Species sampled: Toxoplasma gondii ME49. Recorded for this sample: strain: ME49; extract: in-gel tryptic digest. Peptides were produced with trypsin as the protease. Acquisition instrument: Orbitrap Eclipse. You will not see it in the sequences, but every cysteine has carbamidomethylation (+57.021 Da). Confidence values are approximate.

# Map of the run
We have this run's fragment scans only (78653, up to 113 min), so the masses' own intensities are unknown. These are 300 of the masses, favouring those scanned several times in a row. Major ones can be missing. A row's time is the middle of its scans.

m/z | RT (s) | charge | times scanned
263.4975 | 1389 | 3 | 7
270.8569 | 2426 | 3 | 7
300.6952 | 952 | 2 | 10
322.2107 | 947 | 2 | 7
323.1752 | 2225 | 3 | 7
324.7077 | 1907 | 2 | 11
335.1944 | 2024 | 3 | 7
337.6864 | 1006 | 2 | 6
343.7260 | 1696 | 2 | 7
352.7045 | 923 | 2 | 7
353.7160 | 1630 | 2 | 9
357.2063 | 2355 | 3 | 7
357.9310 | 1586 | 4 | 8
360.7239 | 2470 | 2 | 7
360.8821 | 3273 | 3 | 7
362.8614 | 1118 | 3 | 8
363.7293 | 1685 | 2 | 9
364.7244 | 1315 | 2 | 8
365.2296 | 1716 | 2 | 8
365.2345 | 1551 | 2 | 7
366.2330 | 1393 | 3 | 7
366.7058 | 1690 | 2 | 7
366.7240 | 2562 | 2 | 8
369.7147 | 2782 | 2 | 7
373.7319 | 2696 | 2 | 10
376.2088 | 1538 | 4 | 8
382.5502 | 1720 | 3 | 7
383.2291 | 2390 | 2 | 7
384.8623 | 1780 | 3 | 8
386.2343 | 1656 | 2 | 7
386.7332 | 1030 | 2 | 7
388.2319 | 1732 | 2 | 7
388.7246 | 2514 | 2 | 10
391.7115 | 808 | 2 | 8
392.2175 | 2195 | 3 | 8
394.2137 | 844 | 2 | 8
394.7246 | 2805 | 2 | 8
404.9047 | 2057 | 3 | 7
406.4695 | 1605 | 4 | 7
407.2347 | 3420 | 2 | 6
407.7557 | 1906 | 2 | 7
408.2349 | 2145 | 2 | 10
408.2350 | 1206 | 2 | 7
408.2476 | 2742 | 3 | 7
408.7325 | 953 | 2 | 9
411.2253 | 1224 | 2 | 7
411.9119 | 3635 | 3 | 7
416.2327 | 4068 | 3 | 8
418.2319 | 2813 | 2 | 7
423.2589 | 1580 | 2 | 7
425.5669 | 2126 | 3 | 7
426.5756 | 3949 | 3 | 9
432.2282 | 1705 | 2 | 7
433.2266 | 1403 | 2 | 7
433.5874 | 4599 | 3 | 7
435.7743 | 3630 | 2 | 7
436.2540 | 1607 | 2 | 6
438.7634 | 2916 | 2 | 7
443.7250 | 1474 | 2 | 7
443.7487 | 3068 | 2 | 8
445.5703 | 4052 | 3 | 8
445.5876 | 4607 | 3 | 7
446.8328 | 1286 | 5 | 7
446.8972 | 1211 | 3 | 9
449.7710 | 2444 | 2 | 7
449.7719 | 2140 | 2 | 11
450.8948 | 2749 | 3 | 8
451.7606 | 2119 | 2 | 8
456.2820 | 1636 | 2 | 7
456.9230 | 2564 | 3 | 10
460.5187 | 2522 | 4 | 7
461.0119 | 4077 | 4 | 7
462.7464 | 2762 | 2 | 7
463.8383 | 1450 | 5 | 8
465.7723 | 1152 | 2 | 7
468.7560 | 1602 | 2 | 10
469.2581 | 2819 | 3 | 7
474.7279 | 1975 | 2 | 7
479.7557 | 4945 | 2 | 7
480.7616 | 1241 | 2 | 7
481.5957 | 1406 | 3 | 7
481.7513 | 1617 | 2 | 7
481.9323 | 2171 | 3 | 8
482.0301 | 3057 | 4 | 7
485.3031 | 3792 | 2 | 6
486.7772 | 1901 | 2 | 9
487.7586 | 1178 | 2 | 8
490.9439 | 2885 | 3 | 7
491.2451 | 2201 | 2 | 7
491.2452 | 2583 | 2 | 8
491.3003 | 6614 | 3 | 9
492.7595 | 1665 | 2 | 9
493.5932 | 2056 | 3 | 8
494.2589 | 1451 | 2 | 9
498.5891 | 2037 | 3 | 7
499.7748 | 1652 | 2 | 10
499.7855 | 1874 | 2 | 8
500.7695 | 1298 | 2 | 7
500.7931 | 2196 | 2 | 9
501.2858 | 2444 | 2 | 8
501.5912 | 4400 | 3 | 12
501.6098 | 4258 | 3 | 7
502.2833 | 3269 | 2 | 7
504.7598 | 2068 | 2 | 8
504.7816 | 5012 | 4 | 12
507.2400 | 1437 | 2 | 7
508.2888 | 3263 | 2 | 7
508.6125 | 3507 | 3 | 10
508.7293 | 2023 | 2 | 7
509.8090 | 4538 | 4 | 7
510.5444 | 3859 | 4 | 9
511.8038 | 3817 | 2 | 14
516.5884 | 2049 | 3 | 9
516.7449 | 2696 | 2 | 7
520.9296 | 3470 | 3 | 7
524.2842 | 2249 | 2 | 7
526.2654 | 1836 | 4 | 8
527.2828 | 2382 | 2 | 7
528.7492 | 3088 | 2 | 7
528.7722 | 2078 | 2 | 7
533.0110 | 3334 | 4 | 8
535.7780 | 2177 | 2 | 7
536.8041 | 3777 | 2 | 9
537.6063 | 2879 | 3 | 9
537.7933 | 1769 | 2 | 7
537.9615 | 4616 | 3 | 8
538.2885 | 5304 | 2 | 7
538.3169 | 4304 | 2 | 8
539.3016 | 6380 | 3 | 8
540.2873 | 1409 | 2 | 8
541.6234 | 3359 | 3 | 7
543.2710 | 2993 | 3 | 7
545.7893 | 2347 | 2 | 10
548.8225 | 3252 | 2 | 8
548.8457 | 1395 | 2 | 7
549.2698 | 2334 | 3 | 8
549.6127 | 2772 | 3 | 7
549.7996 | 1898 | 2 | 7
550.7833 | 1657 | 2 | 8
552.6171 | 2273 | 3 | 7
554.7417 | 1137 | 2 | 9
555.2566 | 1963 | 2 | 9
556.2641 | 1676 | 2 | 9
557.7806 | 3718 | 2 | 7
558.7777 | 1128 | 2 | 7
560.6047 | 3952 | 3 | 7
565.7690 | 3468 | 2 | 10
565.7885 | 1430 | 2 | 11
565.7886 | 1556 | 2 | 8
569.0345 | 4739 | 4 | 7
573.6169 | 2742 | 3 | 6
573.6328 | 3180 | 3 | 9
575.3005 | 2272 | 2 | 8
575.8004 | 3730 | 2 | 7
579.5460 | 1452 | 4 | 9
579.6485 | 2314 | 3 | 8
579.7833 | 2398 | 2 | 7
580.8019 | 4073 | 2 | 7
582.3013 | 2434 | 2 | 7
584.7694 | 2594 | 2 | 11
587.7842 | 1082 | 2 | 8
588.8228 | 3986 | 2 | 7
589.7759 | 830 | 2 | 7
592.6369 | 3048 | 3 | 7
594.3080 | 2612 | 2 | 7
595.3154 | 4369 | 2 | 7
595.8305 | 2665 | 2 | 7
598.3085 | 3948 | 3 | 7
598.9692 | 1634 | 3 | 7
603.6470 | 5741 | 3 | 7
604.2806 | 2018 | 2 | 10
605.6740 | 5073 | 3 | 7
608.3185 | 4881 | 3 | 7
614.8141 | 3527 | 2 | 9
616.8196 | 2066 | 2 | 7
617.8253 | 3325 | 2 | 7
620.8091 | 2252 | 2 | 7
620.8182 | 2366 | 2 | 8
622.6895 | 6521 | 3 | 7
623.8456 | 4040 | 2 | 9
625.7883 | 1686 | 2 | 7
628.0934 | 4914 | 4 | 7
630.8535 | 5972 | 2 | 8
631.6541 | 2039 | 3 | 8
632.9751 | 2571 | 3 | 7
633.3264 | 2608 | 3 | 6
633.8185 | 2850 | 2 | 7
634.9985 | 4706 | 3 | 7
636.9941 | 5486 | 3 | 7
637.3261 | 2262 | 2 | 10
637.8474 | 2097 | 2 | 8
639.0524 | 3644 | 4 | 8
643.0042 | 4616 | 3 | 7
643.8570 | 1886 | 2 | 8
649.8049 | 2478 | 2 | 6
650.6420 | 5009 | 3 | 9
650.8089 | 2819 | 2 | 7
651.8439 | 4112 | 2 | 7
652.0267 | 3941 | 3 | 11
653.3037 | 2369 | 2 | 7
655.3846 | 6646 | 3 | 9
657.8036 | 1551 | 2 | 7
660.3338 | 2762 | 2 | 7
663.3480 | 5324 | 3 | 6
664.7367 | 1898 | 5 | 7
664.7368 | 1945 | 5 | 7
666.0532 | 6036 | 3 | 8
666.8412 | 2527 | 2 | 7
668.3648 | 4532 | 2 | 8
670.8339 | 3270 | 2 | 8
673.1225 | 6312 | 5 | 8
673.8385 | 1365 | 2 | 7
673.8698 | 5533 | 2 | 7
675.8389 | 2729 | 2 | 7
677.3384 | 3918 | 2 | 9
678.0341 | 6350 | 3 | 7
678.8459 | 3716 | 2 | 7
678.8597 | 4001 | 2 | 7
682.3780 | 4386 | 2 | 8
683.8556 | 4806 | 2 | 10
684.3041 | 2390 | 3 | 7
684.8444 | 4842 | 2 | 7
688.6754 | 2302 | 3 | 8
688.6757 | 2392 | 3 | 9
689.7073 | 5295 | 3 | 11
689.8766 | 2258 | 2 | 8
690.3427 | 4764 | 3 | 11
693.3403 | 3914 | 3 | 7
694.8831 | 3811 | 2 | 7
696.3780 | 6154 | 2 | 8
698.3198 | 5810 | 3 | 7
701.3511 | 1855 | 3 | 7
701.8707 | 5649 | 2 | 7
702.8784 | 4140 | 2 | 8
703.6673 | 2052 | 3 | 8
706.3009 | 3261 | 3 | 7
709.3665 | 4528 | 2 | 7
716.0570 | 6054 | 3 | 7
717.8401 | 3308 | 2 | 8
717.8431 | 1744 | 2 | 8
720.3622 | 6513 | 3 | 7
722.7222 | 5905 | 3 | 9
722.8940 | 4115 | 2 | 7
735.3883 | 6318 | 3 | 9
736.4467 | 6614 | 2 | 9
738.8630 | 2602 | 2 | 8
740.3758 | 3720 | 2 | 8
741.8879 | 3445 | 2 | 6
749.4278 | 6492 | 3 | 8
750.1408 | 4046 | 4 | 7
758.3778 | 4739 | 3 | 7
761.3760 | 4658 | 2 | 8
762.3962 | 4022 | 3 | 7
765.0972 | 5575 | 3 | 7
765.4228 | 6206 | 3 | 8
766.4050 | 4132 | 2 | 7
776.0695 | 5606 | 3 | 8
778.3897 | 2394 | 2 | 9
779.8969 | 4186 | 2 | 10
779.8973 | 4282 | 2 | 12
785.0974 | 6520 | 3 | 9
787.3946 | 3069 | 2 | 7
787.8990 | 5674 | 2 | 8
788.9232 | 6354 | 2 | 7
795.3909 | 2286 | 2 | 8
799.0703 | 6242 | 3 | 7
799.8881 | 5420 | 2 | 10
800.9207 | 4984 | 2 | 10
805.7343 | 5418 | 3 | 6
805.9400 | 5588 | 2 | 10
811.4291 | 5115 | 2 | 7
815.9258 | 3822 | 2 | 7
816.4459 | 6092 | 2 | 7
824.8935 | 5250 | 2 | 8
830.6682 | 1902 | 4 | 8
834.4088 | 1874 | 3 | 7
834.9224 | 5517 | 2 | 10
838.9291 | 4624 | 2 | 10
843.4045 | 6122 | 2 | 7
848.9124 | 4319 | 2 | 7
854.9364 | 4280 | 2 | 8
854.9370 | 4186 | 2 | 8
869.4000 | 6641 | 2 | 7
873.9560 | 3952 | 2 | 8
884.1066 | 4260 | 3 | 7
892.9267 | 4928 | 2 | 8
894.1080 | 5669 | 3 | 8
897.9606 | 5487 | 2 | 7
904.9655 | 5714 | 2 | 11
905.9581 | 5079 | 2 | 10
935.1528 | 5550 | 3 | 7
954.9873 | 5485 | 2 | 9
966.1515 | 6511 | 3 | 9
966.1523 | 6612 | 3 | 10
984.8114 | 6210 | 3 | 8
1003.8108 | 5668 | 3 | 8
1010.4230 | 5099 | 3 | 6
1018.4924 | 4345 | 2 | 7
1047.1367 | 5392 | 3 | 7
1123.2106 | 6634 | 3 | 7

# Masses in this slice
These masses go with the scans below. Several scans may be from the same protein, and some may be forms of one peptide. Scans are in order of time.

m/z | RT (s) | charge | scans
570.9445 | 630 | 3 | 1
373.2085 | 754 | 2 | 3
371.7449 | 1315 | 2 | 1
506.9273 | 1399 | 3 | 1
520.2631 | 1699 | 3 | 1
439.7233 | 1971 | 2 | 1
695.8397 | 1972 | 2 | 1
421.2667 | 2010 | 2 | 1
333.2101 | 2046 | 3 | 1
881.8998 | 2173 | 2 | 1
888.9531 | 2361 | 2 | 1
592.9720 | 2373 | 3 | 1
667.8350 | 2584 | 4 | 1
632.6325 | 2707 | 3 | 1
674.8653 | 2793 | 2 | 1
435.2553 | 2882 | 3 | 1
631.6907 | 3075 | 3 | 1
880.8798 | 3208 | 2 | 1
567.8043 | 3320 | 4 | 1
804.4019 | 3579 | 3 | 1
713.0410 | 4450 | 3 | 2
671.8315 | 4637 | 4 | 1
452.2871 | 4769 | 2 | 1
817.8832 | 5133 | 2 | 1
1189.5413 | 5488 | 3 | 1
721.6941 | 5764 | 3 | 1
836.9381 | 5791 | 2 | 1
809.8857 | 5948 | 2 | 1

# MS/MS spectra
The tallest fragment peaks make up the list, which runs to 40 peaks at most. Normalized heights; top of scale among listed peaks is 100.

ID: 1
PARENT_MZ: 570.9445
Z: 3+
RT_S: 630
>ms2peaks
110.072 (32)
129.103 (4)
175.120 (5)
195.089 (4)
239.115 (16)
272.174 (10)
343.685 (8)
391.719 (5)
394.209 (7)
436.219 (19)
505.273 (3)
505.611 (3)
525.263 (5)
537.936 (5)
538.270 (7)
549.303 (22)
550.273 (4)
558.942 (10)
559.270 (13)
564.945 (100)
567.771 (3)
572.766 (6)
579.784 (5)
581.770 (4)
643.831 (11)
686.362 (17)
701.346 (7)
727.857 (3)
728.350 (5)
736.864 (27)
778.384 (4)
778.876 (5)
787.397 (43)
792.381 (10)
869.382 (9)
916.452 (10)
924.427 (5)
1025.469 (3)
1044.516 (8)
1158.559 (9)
ID: HTADKNQETHLSSSR
ID confidence: confident
Identified fragments:
110.072,imm H
175.120,y1
239.115,b2
343.685,y6 2+
394.209,y7 2+
436.219,y4
525.263,y14 3+
549.303,y5
564.945,prec-H2O 3+
572.766,b10-H2O 2+
579.784,y10 2+
581.770,b10 2+
643.831,y11 2+
686.362,y6
701.346,y12 2+
727.857,y13-H2O 2+
728.350,y13-NH3 2+
736.864,y13 2+
778.384,y14-H2O 2+
778.876,y14-NH3 2+
916.452,y8
924.427,b8
1025.469,b9
1044.516,y9
1158.559,y10

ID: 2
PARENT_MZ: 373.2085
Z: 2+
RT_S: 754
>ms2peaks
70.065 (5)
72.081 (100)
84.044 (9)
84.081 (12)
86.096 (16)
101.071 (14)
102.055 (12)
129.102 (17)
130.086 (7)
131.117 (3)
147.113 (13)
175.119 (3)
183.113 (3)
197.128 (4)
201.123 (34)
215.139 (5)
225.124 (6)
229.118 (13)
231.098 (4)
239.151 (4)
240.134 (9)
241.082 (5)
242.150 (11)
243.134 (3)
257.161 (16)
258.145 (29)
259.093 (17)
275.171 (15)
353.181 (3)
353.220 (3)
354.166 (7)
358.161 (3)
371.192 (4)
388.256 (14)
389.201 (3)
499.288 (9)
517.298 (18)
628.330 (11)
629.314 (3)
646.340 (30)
ID: VEEAAVK
ID confidence: possible
Other candidates: EVEAAVK (unlikely)
Identified fragments under the best match:
72.081,imm V
84.044,imm E-H2O
84.081,imm K-NH3
102.055,imm E
129.102,y1-H2O
130.086,y1-NH3
147.113,y1
201.123,a2
229.118,b2
231.098,int(EE-CO)
241.082,int(EE-H2O)
242.150,int(AAV)
259.093,int(EE)
358.161,b3
371.192,int(EAAV)
388.256,y4
499.288,y5-H2O
517.298,y5
628.330,y6-H2O
629.314,y6-NH3
646.340,y6

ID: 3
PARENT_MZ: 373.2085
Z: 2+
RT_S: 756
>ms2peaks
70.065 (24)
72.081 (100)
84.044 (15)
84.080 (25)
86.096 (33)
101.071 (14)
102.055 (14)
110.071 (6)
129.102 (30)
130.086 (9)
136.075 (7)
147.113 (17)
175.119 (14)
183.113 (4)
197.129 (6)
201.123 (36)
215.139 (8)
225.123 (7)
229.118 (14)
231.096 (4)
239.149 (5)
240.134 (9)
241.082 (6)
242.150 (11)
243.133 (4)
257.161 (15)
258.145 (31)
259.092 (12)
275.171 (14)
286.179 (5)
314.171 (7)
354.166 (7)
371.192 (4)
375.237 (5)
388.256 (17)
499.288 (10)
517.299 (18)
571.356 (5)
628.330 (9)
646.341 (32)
ID: LDAEGLK
ID confidence: possible
Identified fragments:
84.044,imm E-H2O
84.080,imm K-NH3
86.096,imm L/I
102.055,imm E
129.102,y1-H2O
130.086,y1-NH3
147.113,y1
201.123,a2
229.118,b2
371.192,int(AEGL)
499.288,y5-H2O
517.299,y5

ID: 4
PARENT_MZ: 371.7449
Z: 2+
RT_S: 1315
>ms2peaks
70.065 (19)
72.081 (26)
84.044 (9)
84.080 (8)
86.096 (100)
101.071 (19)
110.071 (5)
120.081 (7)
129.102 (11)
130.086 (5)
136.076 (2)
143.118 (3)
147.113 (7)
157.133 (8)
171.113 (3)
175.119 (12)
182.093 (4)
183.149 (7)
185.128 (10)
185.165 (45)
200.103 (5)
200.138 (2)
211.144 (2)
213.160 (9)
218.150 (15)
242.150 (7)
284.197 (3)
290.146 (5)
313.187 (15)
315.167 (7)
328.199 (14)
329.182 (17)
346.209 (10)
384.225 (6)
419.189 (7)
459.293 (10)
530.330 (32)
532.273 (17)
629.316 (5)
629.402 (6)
ID: LVALQAK
ID confidence: confident
Identified fragments:
72.081,imm V
84.044,imm Q-NH3
84.080,imm K-NH3
86.096,imm L/I
101.071,imm Q
129.102,y1-H2O
130.086,y1-NH3
143.118,int(VA-CO)
147.113,y1
157.133,int(AL-CO)
171.113,int(VA)
185.128,int(AL)
185.165,a2
200.103,int(QA)
200.138,y2-H2O
213.160,b2
218.150,y2
242.150,int(LQ)
284.197,b3
313.187,int(ALQ)
328.199,y3-H2O
329.182,y3-NH3
346.209,y3
384.225,int(ALQA)
459.293,y4
530.330,y5
629.402,y6

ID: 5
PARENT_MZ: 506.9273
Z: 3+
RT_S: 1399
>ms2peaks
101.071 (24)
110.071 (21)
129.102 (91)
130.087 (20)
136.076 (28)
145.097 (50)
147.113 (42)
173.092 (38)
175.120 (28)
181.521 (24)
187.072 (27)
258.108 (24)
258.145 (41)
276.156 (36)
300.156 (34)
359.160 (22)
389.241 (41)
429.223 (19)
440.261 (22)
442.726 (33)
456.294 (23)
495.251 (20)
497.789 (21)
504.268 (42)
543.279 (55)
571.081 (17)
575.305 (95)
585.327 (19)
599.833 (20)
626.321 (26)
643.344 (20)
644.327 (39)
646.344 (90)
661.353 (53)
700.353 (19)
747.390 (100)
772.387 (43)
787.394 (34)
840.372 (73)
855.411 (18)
ID: KLGEDTQTAADIEK
ID confidence: confident
Identified fragments:
101.071,imm Q
129.102,y1-H2O
130.087,y1-NH3
145.097,int(TA-CO)
147.113,y1
173.092,int(TA)
187.072,int(GE)
258.108,int(AAD)
258.145,y2-H2O
276.156,y2
300.156,int(LGE)
359.160,int(TAAD)
389.241,y3
429.223,y8-H2O 2+
504.268,y4
543.279,b5
575.305,y5
626.321,b6-H2O
644.327,b6
646.344,y6
747.390,y7
772.387,b7

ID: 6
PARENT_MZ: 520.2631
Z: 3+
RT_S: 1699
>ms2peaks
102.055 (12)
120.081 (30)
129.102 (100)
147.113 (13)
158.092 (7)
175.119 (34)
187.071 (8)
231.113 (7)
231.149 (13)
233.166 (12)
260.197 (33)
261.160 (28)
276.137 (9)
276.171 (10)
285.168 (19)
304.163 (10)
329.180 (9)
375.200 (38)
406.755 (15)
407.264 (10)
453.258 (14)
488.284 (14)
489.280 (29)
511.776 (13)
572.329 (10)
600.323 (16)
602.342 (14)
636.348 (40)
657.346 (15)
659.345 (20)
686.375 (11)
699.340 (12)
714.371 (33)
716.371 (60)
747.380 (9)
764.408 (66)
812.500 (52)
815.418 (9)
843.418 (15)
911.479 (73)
ID: GARPAFGGEGGNLAER
ID confidence: confident
Identified fragments:
102.055,imm E
120.081,imm F
158.092,y1-NH3
175.119,y1
276.137,int(AFG)
285.168,b3
304.163,y2
329.180,b7 2+
375.200,y3
453.258,b5
488.284,y4
572.329,a6
600.323,b6
657.346,b7
659.345,y6
686.375,a8
699.340,y7-NH3
714.371,b8
716.371,y7
815.418,a9
843.418,b9
Probable second peptide in the scan: KFQFGTGVR (2+), giving b2 276.171, y5 489.280, y6 636.348, y7 764.408, y8 911.479

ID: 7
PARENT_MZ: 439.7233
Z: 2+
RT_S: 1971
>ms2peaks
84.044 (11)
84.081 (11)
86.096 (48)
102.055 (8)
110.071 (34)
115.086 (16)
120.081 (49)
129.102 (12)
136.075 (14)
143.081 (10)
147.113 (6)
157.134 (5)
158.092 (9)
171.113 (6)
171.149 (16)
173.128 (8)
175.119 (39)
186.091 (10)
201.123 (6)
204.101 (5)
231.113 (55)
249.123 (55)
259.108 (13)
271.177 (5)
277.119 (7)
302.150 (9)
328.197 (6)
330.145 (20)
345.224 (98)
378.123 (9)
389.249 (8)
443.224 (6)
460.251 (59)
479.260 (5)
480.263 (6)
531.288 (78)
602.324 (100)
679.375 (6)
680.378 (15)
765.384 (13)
ID: EFAADGLR
ID confidence: confident
Identified fragments:
84.044,imm E-H2O
86.096,imm L/I
102.055,a1
115.086,int(AA-CO)
120.081,imm F
143.081,int(AA)
158.092,y1-NH3
171.113,int(GL)
175.119,y1
249.123,a2
259.108,b2-H2O
271.177,y2-NH3
277.119,b2
328.197,y3-NH3
330.145,b3-H2O
345.224,y3
443.224,y4-NH3
460.251,y4
531.288,y5
602.324,y6

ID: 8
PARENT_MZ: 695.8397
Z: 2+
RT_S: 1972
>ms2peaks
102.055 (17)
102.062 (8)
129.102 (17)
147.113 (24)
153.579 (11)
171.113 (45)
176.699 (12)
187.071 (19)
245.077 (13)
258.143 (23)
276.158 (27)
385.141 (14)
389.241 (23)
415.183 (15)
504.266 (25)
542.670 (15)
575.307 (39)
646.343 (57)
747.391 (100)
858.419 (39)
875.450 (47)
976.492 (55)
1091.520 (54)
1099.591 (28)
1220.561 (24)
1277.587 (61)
Relative to scan 5, this peptide measures about 128.10 Da lighter. Recurring here: that scan's y1, y2, y3, y4, y5, y6 and y7. Moved by the same mass: scan 5's b5 to 415.183 (b4 here).
ID: LGEDTQTAADIEK
ID confidence: confident
Identified fragments:
102.055,imm E
129.102,y1-H2O
147.113,y1
171.113,b2
187.071,int(GE)
245.077,int(ED)
258.143,y2-H2O
276.158,y2
389.241,y3
415.183,b4
504.266,y4
575.307,y5
646.343,y6
747.391,y7
858.419,y8-NH3
875.450,y8
976.492,y9
1091.520,y10
1220.561,y11
1277.587,y12

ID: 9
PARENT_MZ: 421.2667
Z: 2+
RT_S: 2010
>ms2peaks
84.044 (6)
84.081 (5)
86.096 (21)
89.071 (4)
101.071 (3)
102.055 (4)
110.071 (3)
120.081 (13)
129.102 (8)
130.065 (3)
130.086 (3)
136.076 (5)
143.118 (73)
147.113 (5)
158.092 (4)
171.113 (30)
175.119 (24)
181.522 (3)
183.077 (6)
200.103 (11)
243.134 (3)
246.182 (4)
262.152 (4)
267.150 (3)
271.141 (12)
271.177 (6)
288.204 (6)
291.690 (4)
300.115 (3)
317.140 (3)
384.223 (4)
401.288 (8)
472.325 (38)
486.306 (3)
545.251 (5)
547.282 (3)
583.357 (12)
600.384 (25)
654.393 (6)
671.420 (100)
ID: AVAQALLR
ID confidence: confident
Identified fragments:
84.044,imm Q-NH3
86.096,imm L/I
101.071,imm Q
143.118,a2
158.092,y1-NH3
171.113,b2
175.119,y1
200.103,int(AQ)
271.141,int(AQA)
271.177,y2-NH3
288.204,y2
384.223,int(AQAL)
401.288,y3
472.325,y4
583.357,y5-NH3
600.384,y5
654.393,y6-NH3
671.420,y6

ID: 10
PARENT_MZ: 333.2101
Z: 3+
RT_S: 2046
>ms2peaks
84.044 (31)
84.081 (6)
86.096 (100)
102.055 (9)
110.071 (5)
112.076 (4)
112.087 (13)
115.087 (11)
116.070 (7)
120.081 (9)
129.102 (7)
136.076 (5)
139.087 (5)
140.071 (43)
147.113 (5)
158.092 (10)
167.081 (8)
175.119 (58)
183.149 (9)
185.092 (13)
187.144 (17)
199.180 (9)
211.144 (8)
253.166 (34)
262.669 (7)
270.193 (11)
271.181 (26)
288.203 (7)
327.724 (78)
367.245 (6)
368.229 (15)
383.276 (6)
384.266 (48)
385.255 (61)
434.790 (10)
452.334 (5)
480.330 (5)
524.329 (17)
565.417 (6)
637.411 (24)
ID: ETLLRPLR
ID confidence: confident
Identified fragments:
84.044,imm E-H2O
86.096,imm L/I
102.055,a1
112.087,imm R-NH3
158.092,y1-NH3
175.119,y1
183.149,int(PL-CO)
211.144,int(PL)
262.669,y4-NH3 2+
270.193,y2-H2O
271.181,y4 2+
288.203,y2
327.724,y5 2+
367.245,y3-H2O
368.229,y3-NH3
383.276,int(LLR)
384.266,y6 2+
385.255,y3
434.790,y7 2+
480.330,int(LLRP)
524.329,y4-NH3
637.411,y5-NH3

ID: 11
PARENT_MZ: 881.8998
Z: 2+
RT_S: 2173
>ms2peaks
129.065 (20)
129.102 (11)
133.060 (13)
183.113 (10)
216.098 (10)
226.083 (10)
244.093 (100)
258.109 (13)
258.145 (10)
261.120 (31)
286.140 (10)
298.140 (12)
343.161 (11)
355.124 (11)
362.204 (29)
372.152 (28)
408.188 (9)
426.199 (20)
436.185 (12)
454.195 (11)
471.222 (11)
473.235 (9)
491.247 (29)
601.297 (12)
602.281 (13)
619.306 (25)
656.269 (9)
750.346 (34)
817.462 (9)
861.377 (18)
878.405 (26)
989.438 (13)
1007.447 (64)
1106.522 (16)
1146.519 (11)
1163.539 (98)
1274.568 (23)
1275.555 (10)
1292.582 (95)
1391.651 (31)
ID: GADQVEGVEQMQESQK
ID confidence: confident
Identified fragments:
129.065,b2
129.102,y1-H2O
216.098,a3
226.083,b3-H2O
244.093,b3
258.109,int(EQ)
258.145,y2-NH3
286.140,int(VEG)
343.161,int(DQV)
355.124,b4-NH3
362.204,y3
372.152,b4
454.195,b5-NH3
471.222,b5
473.235,y4-H2O
491.247,y4
601.297,y5-H2O
602.281,y5-NH3
619.306,y5
750.346,y6
861.377,y7-NH3
878.405,y7
989.438,y8-H2O
1007.447,y8
1106.522,y9
1146.519,y10-NH3
1163.539,y10
1274.568,y11-H2O
1275.555,y11-NH3
1292.582,y11
1391.651,y12

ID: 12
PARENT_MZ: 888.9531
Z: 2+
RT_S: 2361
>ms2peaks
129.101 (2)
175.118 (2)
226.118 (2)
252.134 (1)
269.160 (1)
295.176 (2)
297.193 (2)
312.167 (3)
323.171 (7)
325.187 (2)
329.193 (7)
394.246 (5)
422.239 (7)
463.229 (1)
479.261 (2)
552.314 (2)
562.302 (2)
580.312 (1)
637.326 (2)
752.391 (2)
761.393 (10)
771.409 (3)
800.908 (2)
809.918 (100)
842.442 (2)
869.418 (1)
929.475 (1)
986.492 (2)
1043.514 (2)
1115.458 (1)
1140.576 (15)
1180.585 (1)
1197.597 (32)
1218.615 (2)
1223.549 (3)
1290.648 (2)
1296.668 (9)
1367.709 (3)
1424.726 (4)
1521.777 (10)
ID: SAPPGAVGPGGSAGSGGALPGR
ID confidence: confident
Identified fragments:
175.118,y1
226.118,int(PGA)
252.134,int(PPG)
312.167,y3-NH3
323.171,int(APPG)
325.187,int(PGAV)
329.193,y3
422.239,int(PPGAV)
463.229,b6-H2O
479.261,int(PPGAVG)
552.314,a7
562.302,b7-H2O
580.312,b7
637.326,b8
752.391,y19-H2O 2+
761.393,y19 2+
771.409,y9
800.908,y20-H2O 2+
809.918,y20 2+
842.442,y10
929.475,y11
986.492,y12
1043.514,y13
1140.576,y14
1180.585,y15-NH3
1197.597,y15
1296.668,y16
1367.709,y17
1424.726,y18
1521.777,y19

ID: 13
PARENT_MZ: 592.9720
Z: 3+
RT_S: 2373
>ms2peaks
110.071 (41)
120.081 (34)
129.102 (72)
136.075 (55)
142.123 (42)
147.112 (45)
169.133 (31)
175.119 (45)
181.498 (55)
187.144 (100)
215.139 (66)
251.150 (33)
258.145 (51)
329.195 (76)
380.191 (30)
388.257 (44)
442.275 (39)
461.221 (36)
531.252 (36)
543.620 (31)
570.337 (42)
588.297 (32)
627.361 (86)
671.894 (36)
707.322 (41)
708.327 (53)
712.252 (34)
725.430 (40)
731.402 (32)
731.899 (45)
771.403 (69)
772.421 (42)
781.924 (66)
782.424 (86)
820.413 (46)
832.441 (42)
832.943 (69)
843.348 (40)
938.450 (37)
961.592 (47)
The same neutral mass as scan 12, at another charge and at about the same time. The peaks in common include that scan's y1, y3 and y9.
ID: SAPPGAVGPGGSAGSGGALPGR
ID confidence: probable
Identified fragments:
175.119,y1
329.195,y3
442.275,y4
570.337,y6
627.361,y7
771.403,y9

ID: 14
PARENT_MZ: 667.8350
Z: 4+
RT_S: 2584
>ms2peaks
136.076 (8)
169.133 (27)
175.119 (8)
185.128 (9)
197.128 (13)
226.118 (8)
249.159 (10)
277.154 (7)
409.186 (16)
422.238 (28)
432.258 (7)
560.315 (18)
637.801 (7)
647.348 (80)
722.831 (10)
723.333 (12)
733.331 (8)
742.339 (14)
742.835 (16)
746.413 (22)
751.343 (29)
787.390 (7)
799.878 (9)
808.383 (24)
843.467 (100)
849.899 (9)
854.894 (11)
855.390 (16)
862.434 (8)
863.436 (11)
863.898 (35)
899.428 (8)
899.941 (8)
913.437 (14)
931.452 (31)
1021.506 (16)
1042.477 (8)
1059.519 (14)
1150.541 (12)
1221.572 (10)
ID: ETEKEVEREQADGPQVPVSGAGSLR
ID confidence: probable
Identified fragments:
169.133,int(VP-CO)
175.119,y1
197.128,int(VP)
226.118,int(PQ)
422.238,y9 2+
432.258,y4
560.315,y6
647.348,y7
722.831,b12 2+
723.333,b12 2+ isotope
742.339,b13-H2O 2+
742.835,b13-NH3 2+
746.413,y8
751.343,b13 2+
843.467,y9
854.894,b15-H2O 2+
855.390,b15-NH3 2+
863.898,b15 2+
913.437,b16 2+

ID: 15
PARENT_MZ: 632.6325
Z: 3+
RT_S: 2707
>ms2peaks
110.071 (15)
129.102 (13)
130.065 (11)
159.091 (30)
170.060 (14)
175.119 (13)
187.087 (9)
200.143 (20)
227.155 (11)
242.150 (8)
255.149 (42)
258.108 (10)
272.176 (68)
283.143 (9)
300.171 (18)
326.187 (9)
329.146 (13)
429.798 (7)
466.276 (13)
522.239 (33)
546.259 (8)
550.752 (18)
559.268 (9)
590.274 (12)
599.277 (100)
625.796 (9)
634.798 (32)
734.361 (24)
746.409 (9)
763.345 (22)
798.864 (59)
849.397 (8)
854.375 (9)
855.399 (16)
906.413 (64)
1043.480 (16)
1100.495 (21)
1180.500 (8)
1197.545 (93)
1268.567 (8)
ID: WLAGAEAPGHGDSCLQAR
ID confidence: confident
Identified fragments:
110.071,imm H
159.091,imm W
175.119,y1
242.150,int(LQ)
258.108,int(GAE)
272.176,a2
300.171,b2
329.146,int(AGAE)
522.239,y9 2+
550.752,y10 2+
590.274,y11-H2O 2+
599.277,y11 2+
625.796,y12-H2O 2+
634.798,y12 2+
734.361,y6
763.345,y15 2+
798.864,y16 2+
849.397,y7
855.399,y17 2+
906.413,y8
1043.480,y9
1100.495,y10
1197.545,y11
1268.567,y12

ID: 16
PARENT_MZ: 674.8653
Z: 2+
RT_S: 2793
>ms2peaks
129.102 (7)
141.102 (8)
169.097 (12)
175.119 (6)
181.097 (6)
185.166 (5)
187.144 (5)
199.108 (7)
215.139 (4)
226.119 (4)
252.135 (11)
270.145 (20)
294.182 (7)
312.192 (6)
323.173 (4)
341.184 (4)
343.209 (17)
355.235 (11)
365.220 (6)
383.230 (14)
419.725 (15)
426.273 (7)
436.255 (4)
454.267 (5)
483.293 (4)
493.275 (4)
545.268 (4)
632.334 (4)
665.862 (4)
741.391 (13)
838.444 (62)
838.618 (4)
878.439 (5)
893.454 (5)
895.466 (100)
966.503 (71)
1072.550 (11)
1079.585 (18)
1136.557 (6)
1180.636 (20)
ID: APTLAGPPVSDAPR
ID confidence: confident
Identified fragments:
141.102,a2
169.097,b2
175.119,y1
181.097,int(PT-H2O)
187.144,int(TL-CO)
199.108,int(PT)
215.139,int(TL)
226.119,int(AGP)
252.135,b3-H2O
270.145,b3
294.182,int(PPV)
312.192,int(PTL)
323.173,int(AGPP)
343.209,y3
355.235,a4
365.220,b4-H2O
383.230,b4
419.725,y8 2+
426.273,a5
436.255,b5-H2O
454.267,b5
493.275,b6-H2O
545.268,y5
665.862,prec-H2O 2+
741.391,y7
838.444,y8
878.439,y9-NH3
895.466,y9
966.503,y10
1079.585,y11
1180.636,y12

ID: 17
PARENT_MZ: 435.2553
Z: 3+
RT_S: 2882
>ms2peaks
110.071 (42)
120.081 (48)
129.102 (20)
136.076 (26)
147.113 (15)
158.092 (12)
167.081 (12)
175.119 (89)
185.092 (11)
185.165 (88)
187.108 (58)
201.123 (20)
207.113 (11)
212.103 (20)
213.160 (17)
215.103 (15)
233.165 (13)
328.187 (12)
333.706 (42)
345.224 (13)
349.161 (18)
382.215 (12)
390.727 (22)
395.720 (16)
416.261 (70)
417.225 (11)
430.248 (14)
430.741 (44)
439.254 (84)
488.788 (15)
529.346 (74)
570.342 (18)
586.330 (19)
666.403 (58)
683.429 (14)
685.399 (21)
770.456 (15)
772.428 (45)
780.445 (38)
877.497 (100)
ID: LVDVPNHLAVAR
ID confidence: confident
Identified fragments:
110.071,imm H
158.092,y1-NH3
175.119,y1
185.165,a2
187.108,int(VD-CO)
212.103,int(PN)
213.160,b2
215.103,int(VD)
328.187,b3
333.706,y6 2+
345.224,y3
349.161,int(PNH)
382.215,y7-NH3 2+
390.727,y7 2+
416.261,y4
430.741,y8-NH3 2+
439.254,y8 2+
488.788,y9 2+
529.346,y5
666.403,y6
780.445,y7
877.497,y8

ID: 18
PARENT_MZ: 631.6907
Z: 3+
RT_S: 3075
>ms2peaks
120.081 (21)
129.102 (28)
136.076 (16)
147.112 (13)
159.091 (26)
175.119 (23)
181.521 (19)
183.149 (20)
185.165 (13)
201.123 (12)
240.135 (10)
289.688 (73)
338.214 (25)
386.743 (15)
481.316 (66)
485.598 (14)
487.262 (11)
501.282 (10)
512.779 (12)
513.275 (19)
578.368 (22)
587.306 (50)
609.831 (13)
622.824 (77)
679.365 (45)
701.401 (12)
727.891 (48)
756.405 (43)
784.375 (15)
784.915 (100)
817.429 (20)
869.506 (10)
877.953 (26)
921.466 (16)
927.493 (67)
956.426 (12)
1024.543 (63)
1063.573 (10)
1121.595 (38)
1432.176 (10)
ID: KPAAIPPPPPPEISAAPSR
ID confidence: confident
Identified fragments:
175.119,y1
240.135,int(PAA)
289.688,b6 2+
338.214,b7 2+
386.743,b8 2+
481.316,b5
501.282,y5
512.779,y10 2+
578.368,b6
609.831,y12 2+
701.401,y7
927.493,y9
1024.543,y10
1121.595,y11

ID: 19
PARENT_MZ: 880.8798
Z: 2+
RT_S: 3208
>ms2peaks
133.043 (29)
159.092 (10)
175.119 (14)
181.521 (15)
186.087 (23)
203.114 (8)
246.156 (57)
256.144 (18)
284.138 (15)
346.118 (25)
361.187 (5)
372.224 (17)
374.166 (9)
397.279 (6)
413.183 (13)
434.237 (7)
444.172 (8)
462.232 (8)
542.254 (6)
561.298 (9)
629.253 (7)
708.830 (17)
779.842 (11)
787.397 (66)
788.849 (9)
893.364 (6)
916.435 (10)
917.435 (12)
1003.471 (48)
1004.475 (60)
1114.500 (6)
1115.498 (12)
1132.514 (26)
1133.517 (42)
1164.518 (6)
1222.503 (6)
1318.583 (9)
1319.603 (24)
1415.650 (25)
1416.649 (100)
ID: ANCPWESEPEVTDAR
ID confidence: confident
Identified fragments:
133.043,imm C(cam)
159.092,imm W
175.119,y1
186.087,b2
246.156,y2
256.144,int(PW-CO)
284.138,int(PW)
346.118,b3
361.187,y3
413.183,int(PWE)
444.172,int(CPW)
462.232,y4
561.298,y5
629.253,b5
787.397,y7
916.435,y8
1003.471,y9
1004.475,y9 isotope
1114.500,y10-H2O
1115.498,y10-NH3
1132.514,y10
1318.583,y11
1415.650,y12

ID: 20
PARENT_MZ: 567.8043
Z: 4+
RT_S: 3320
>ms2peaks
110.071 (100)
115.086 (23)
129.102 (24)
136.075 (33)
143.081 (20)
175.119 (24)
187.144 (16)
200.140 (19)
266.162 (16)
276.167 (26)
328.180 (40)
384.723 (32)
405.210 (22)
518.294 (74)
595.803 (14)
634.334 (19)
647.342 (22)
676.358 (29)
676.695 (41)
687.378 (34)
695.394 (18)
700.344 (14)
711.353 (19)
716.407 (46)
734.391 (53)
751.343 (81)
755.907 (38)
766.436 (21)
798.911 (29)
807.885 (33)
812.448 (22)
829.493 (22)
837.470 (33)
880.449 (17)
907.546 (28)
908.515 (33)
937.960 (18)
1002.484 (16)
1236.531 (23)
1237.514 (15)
ID: AAVSSSAALHALGSHAAAQLAAHR
ID confidence: probable
Identified fragments:
110.071,imm H
115.086,a2
143.081,b2
175.119,y1
647.342,y20 3+
676.358,y21 3+
676.695,y21 3+ isotope
687.378,y14 2+
695.394,y6
755.907,y15 2+
766.436,y7
812.448,y16 2+
837.470,y8
908.515,y9

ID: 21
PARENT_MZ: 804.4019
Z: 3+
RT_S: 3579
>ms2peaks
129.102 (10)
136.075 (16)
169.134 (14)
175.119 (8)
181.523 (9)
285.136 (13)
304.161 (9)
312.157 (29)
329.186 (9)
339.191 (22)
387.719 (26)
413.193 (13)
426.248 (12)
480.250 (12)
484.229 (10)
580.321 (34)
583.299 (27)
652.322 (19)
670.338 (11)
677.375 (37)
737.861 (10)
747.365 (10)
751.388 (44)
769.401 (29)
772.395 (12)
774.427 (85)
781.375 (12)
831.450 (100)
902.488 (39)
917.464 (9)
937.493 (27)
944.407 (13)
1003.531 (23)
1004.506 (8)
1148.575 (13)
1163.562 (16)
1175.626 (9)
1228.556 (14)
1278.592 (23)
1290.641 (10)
ID: FHQAVSVPAPVDCTAGPPPGPPGR
ID confidence: confident
Identified fragments:
175.119,y1
285.136,b2
312.157,int(PVD)
339.191,y7 2+
387.719,y8 2+
413.193,b3
426.248,y4
480.250,int(PAPVD)
484.229,b4
580.321,y6
583.299,b5
652.322,b6-H2O
670.338,b6
677.375,y7
737.861,y15 2+
751.388,b7-H2O
769.401,b7
774.427,y8
831.450,y9
902.488,y10
937.493,b9
1003.531,y11
1163.562,y12
1278.592,y13

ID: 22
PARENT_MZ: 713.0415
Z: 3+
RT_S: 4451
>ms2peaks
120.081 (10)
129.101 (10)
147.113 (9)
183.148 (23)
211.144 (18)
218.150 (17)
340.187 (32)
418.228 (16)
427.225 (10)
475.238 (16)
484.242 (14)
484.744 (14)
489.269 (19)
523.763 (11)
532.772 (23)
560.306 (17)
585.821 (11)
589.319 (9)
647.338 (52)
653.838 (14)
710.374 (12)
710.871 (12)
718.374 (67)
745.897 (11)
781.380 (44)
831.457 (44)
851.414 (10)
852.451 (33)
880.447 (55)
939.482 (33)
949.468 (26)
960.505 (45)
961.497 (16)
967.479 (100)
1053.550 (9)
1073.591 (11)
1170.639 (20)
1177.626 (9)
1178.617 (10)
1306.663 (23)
ID: RPPVCGGGVSPLELASAAAEAK
ID confidence: confident
Identified fragments:
129.101,y1-H2O
147.113,y1
183.148,int(PL-CO)
211.144,int(PL)
218.150,y2
340.187,int(PLE)
418.228,y4
475.238,b10-H2O 2+
484.242,b10 2+
484.744,b10 2+ isotope
489.269,y5
523.763,b11-H2O 2+
532.772,b11 2+
560.306,y6
585.821,y12 2+
589.319,b12 2+
647.338,y7
653.838,b13 2+
710.374,b14 2+
710.871,b14 2+ isotope
718.374,y8
745.897,b15 2+
781.380,b8
831.457,y9
852.451,a9
880.447,b9
939.482,a10
949.468,b10-H2O
960.505,y10
967.479,b10
1073.591,y11
1170.639,y12
1177.626,b12
1306.663,b13

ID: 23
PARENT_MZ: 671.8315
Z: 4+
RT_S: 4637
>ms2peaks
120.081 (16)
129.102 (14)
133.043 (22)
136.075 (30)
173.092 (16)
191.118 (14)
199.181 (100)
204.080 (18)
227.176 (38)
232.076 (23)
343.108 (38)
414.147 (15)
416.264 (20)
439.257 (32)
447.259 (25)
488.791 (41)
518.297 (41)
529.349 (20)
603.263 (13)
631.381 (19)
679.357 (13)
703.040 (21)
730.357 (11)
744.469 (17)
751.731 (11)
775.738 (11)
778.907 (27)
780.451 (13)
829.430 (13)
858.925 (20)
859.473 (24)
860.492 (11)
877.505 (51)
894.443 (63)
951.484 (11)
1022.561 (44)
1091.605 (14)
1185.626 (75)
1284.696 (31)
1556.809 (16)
Relative to scan 17, this peptide measures about 1380.55 Da heavier. Recurring here: that scan's y4, y5, y7, y8, y8 2+ and y9 2+.
ID: EACAFAESEEEKLVDVPNHLAVAR
ID confidence: probable
Identified fragments:
120.081,imm F
133.043,imm C(cam)
173.092,a2
343.108,b3-H2O
414.147,b4-H2O
416.264,y4
439.257,y8 2+
488.791,y9 2+
529.349,y5
751.731,y20 3+
780.451,y7
877.505,y8
1091.605,y10
Probable second peptide in the scan: LIACSGQVYYDLIAGKDK (3+), giving b2 227.176, y4 447.259, y5 518.297, y6 631.381, b7 730.357, y7 744.469, b8 829.430, y9 1022.561, y10 1185.626, y11 1284.696, y14 1556.809

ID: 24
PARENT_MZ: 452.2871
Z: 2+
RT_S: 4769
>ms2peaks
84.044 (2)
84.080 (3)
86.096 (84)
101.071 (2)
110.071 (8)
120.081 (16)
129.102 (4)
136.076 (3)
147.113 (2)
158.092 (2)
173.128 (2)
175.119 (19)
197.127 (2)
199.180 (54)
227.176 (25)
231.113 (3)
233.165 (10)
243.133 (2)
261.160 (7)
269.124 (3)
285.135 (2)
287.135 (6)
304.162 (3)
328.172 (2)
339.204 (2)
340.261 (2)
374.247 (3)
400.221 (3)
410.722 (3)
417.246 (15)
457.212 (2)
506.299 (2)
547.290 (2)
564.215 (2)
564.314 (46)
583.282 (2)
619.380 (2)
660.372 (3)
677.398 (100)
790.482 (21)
ID: LLLFIER
ID confidence: confident
Identified fragments:
84.044,imm E-H2O
86.096,imm L/I
120.081,imm F
158.092,y1-NH3
175.119,y1
199.180,a2
227.176,b2
233.165,int(LF-CO)
243.133,int(IE)
261.160,int(LF)
287.135,y2-NH3
304.162,y2
339.204,y5 2+
340.261,b3
374.247,int(LLF)
400.221,y3-NH3
417.246,y3
547.290,y4-NH3
564.314,y4
660.372,y5-NH3
677.398,y5
790.482,y6

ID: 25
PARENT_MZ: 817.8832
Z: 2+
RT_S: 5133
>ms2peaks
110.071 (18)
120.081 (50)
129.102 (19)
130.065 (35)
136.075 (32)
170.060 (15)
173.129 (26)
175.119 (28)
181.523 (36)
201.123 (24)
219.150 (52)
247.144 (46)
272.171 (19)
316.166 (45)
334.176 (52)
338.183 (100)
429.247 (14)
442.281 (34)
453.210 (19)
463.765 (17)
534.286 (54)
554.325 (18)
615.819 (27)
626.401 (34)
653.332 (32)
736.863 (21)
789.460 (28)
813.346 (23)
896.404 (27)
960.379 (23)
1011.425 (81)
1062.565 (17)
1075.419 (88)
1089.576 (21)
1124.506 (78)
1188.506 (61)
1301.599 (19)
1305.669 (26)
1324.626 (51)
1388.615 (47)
ID: VFSLLDM[Oxidation]CSLDYR
ID confidence: confident
Identified fragments:
120.081,imm F
136.075,imm Y
173.129,int(SL-CO)
175.119,y1
201.123,int(SL)
219.150,a2
247.144,b2
316.166,b3-H2O
334.176,b3
338.183,y2
429.247,b4-H2O
453.210,y3
653.332,y5
813.346,y6
960.379,y7
1011.425,y8-CH4SO
1075.419,y8
1124.506,y9-CH4SO
1188.506,y9
1301.599,y10
1324.626,y11-CH4SO
1388.615,y11

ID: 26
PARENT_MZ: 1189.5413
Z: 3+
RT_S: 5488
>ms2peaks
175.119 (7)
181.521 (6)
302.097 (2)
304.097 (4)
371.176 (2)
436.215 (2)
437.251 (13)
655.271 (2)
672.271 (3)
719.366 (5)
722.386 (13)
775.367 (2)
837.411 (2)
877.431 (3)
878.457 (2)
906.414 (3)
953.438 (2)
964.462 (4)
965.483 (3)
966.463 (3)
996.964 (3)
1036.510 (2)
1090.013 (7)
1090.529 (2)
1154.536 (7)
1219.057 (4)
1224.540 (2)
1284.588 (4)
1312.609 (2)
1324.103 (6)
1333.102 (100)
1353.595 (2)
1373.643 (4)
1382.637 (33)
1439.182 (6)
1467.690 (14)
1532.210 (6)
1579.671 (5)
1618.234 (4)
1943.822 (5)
ID: LSMGDEGIVPMEESVSAVRPEEEEEDVADVYR
ID confidence: confident
Identified fragments:
175.119,y1
302.097,int(GDE)
304.097,int(MGD)
371.176,b4-H2O
437.251,y3
672.271,b7-H2O
722.386,y6
837.411,y7
953.438,y16 2+
966.463,y8
996.964,y17 2+
1090.013,y19 2+
1154.536,y20 2+
1219.057,y21 2+
1224.540,y10
1284.588,y22 2+
1324.103,y23-H2O 2+
1333.102,y23 2+
1353.595,y11
1373.643,y24-H2O 2+
1382.637,y24 2+
1439.182,y25 2+
1467.690,y26 2+
1532.210,y27 2+
1579.671,y13
1618.234,y29 2+

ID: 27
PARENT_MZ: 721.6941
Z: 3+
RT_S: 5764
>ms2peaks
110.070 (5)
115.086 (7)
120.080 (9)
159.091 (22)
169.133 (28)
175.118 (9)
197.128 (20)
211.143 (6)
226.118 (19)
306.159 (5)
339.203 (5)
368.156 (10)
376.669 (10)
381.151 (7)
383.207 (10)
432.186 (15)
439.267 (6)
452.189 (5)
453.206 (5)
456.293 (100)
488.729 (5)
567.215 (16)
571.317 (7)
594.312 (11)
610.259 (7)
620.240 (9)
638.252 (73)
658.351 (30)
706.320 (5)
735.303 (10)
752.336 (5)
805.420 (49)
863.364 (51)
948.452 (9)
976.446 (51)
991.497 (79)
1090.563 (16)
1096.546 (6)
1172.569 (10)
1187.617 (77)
ID: GAHDADAPQLPVWFSDPLAR
ID confidence: confident
Identified fragments:
110.070,imm H
120.080,imm F
159.091,imm W
169.133,int(PV-CO)
175.118,y1
197.128,int(PV)
211.143,int(LP)
226.118,int(PQ)
339.203,int(PQL)
368.156,b8 2+
381.151,b4
383.207,int(PVW)
432.186,b9 2+
439.267,y4-NH3
452.189,b5
456.293,y4
488.729,b10 2+
567.215,b6
571.317,y5
594.312,y10 2+
610.259,a7
620.240,b7-H2O
638.252,b7
658.351,y6
735.303,b8
805.420,y7
863.364,b9
948.452,a10
976.446,b10
991.497,y8
1090.563,y9
1172.569,b12
1187.617,y10

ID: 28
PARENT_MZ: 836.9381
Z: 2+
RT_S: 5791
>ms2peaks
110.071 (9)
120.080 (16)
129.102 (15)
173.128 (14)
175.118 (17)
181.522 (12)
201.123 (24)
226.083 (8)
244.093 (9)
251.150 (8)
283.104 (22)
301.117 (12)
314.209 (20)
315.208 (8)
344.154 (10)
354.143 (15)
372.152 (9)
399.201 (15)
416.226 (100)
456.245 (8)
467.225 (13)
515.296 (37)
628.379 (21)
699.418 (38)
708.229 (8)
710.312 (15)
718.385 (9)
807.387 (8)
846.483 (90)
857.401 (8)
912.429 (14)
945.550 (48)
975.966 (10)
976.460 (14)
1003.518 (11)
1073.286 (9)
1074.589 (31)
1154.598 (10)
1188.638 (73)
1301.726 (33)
ID: ENGALNEVFALVPGSR
ID confidence: confident
Identified fragments:
120.080,imm F
175.118,y1
226.083,b2-H2O
244.093,b2
283.104,b3-H2O
301.117,b3
354.143,b4-H2O
372.152,b4
399.201,y4-NH3
416.226,y4
456.245,int(LNEV)
467.225,b5-H2O
515.296,y5
628.379,y6
699.418,y7
710.312,b7-H2O
846.483,y8
945.550,y9
1074.589,y10
1188.638,y11
1301.726,y12

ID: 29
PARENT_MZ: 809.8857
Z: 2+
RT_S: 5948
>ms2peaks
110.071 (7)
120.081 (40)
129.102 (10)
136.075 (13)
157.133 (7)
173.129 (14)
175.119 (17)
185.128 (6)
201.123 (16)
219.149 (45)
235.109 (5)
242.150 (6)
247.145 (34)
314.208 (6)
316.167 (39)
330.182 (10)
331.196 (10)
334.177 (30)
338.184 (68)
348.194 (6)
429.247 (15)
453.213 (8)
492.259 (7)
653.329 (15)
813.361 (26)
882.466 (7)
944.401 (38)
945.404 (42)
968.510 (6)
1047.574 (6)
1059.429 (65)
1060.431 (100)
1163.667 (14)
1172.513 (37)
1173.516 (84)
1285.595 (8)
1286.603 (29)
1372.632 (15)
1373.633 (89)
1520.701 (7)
Against scan 25, this peptide measures about 15.99 Da lighter. The peaks in common include scan 25's b2, b3, y1, y2, y3, y5 and y6. Moved by the same mass: scan 25's y7 to 944.401, y8 to 1059.429, y9 to 1172.513, y10 to 1285.595, y11 to 1372.632.
ID: VFSLLDMCSLDYR
ID confidence: confident
Identified fragments:
120.081,imm F
136.075,imm Y
173.129,int(SL-CO)
175.119,y1
201.123,int(SL)
219.149,a2
235.109,int(FS)
247.145,b2
314.208,int(SLL)
316.167,b3-H2O
330.182,int(FSL-H2O)
334.177,b3
338.184,y2
348.194,int(FSL)
429.247,b4-H2O
453.213,y3
653.329,y5
813.361,y6
944.401,y7
945.404,y7 isotope
1059.429,y8
1172.513,y9
1285.595,y10
1372.632,y11

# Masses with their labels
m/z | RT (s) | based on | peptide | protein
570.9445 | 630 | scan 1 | HTADKNQETHLSSSR | Uncharacterized protein (S8F0Z2)
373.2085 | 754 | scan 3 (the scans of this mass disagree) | LDAEGLK (uncertain) | Chorein N-terminal domain-containing protein (S8F0C5), if the peptide is right
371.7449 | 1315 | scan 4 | LVALQAK | Uncharacterized protein (S8F0Z2)
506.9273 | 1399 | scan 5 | KLGEDTQTAADIEK | Uncharacterized protein (S8F0Z2)
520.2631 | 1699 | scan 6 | GARPAFGGEGGNLAER | Uncharacterized protein (S8F0Z2)
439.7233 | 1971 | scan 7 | EFAADGLR | Uncharacterized protein (S8F0Z2)
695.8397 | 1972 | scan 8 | LGEDTQTAADIEK | Uncharacterized protein (S8F0Z2)
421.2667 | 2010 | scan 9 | AVAQALLR | Uncharacterized protein (S8F0Z2)
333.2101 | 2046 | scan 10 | ETLLRPLR | Uncharacterized protein (S8F0Z2)
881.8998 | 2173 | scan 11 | GADQVEGVEQMQESQK | Uncharacterized protein (S8F0Z2)
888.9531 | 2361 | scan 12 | SAPPGAVGPGGSAGSGGALPGR | Uncharacterized protein (S8F0Z2)
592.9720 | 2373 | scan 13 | SAPPGAVGPGGSAGSGGALPGR | Uncharacterized protein (S8F0Z2)
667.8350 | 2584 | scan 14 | ETEKEVEREQADGPQVPVSGAGSLR | Uncharacterized protein (S8F0Z2)
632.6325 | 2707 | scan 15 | WLAGAEAPGHGDSCLQAR | Uncharacterized protein (S8F0Z2)
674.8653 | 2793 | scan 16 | APTLAGPPVSDAPR | Uncharacterized protein (S8F0Z2)
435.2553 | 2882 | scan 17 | LVDVPNHLAVAR | Uncharacterized protein (S8F0Z2)
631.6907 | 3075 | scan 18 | KPAAIPPPPPPEISAAPSR | Uncharacterized protein (S8F0Z2)
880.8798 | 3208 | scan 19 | ANCPWESEPEVTDAR | Uncharacterized protein (S8F0Z2)
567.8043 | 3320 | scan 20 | AAVSSSAALHALGSHAAAQLAAHR | Uncharacterized protein (S8F0Z2)
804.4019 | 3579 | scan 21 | FHQAVSVPAPVDCTAGPPPGPPGR | Uncharacterized protein (S8F0Z2)
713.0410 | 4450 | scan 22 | RPPVCGGGVSPLELASAAAEAK | Uncharacterized protein (S8F0Z2)
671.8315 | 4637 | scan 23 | EACAFAESEEEKLVDVPNHLAVAR | Uncharacterized protein (S8F0Z2)
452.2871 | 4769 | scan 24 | LLLFIER | Uncharacterized protein (S8F0Z2)
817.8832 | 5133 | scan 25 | VFSLLDM[Oxidation]CSLDYR | Uncharacterized protein (S8F0Z2)
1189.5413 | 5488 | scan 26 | LSMGDEGIVPMEESVSAVRPEEEEEDVADVYR | Uncharacterized protein (S8F0Z2)
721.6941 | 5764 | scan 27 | GAHDADAPQLPVWFSDPLAR | Uncharacterized protein (S8F0Z2)
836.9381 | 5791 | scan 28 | ENGALNEVFALVPGSR | Uncharacterized protein (S8F0Z2)
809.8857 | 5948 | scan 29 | VFSLLDMCSLDYR | Uncharacterized protein (S8F0Z2)

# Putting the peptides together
- Scans 1, 4, 5, 6, 7, 8, 9, 10, 11, 12, 13, 14, 15, 16, 17, 18, 19, 20, 21, 22, 23, 24, 25, 26, 27, 28 and 29: 25 peptides of Uncharacterized protein (TGME49_226660, S8F0Z2). These scans cover residues 2175-2189, 2209-2226, 2298-2319, 2357-2369, 2441-2472, 2527-2550, 2607-2622, 2633-2646, 2690-2729, 2757-2780, 2921-2935, 2994-3001, 3027-3040, 3221-3264, 3341-3359, 3421-3445, 3502-3523, 3652-3665 and 3683-3690 of its 3735 residues.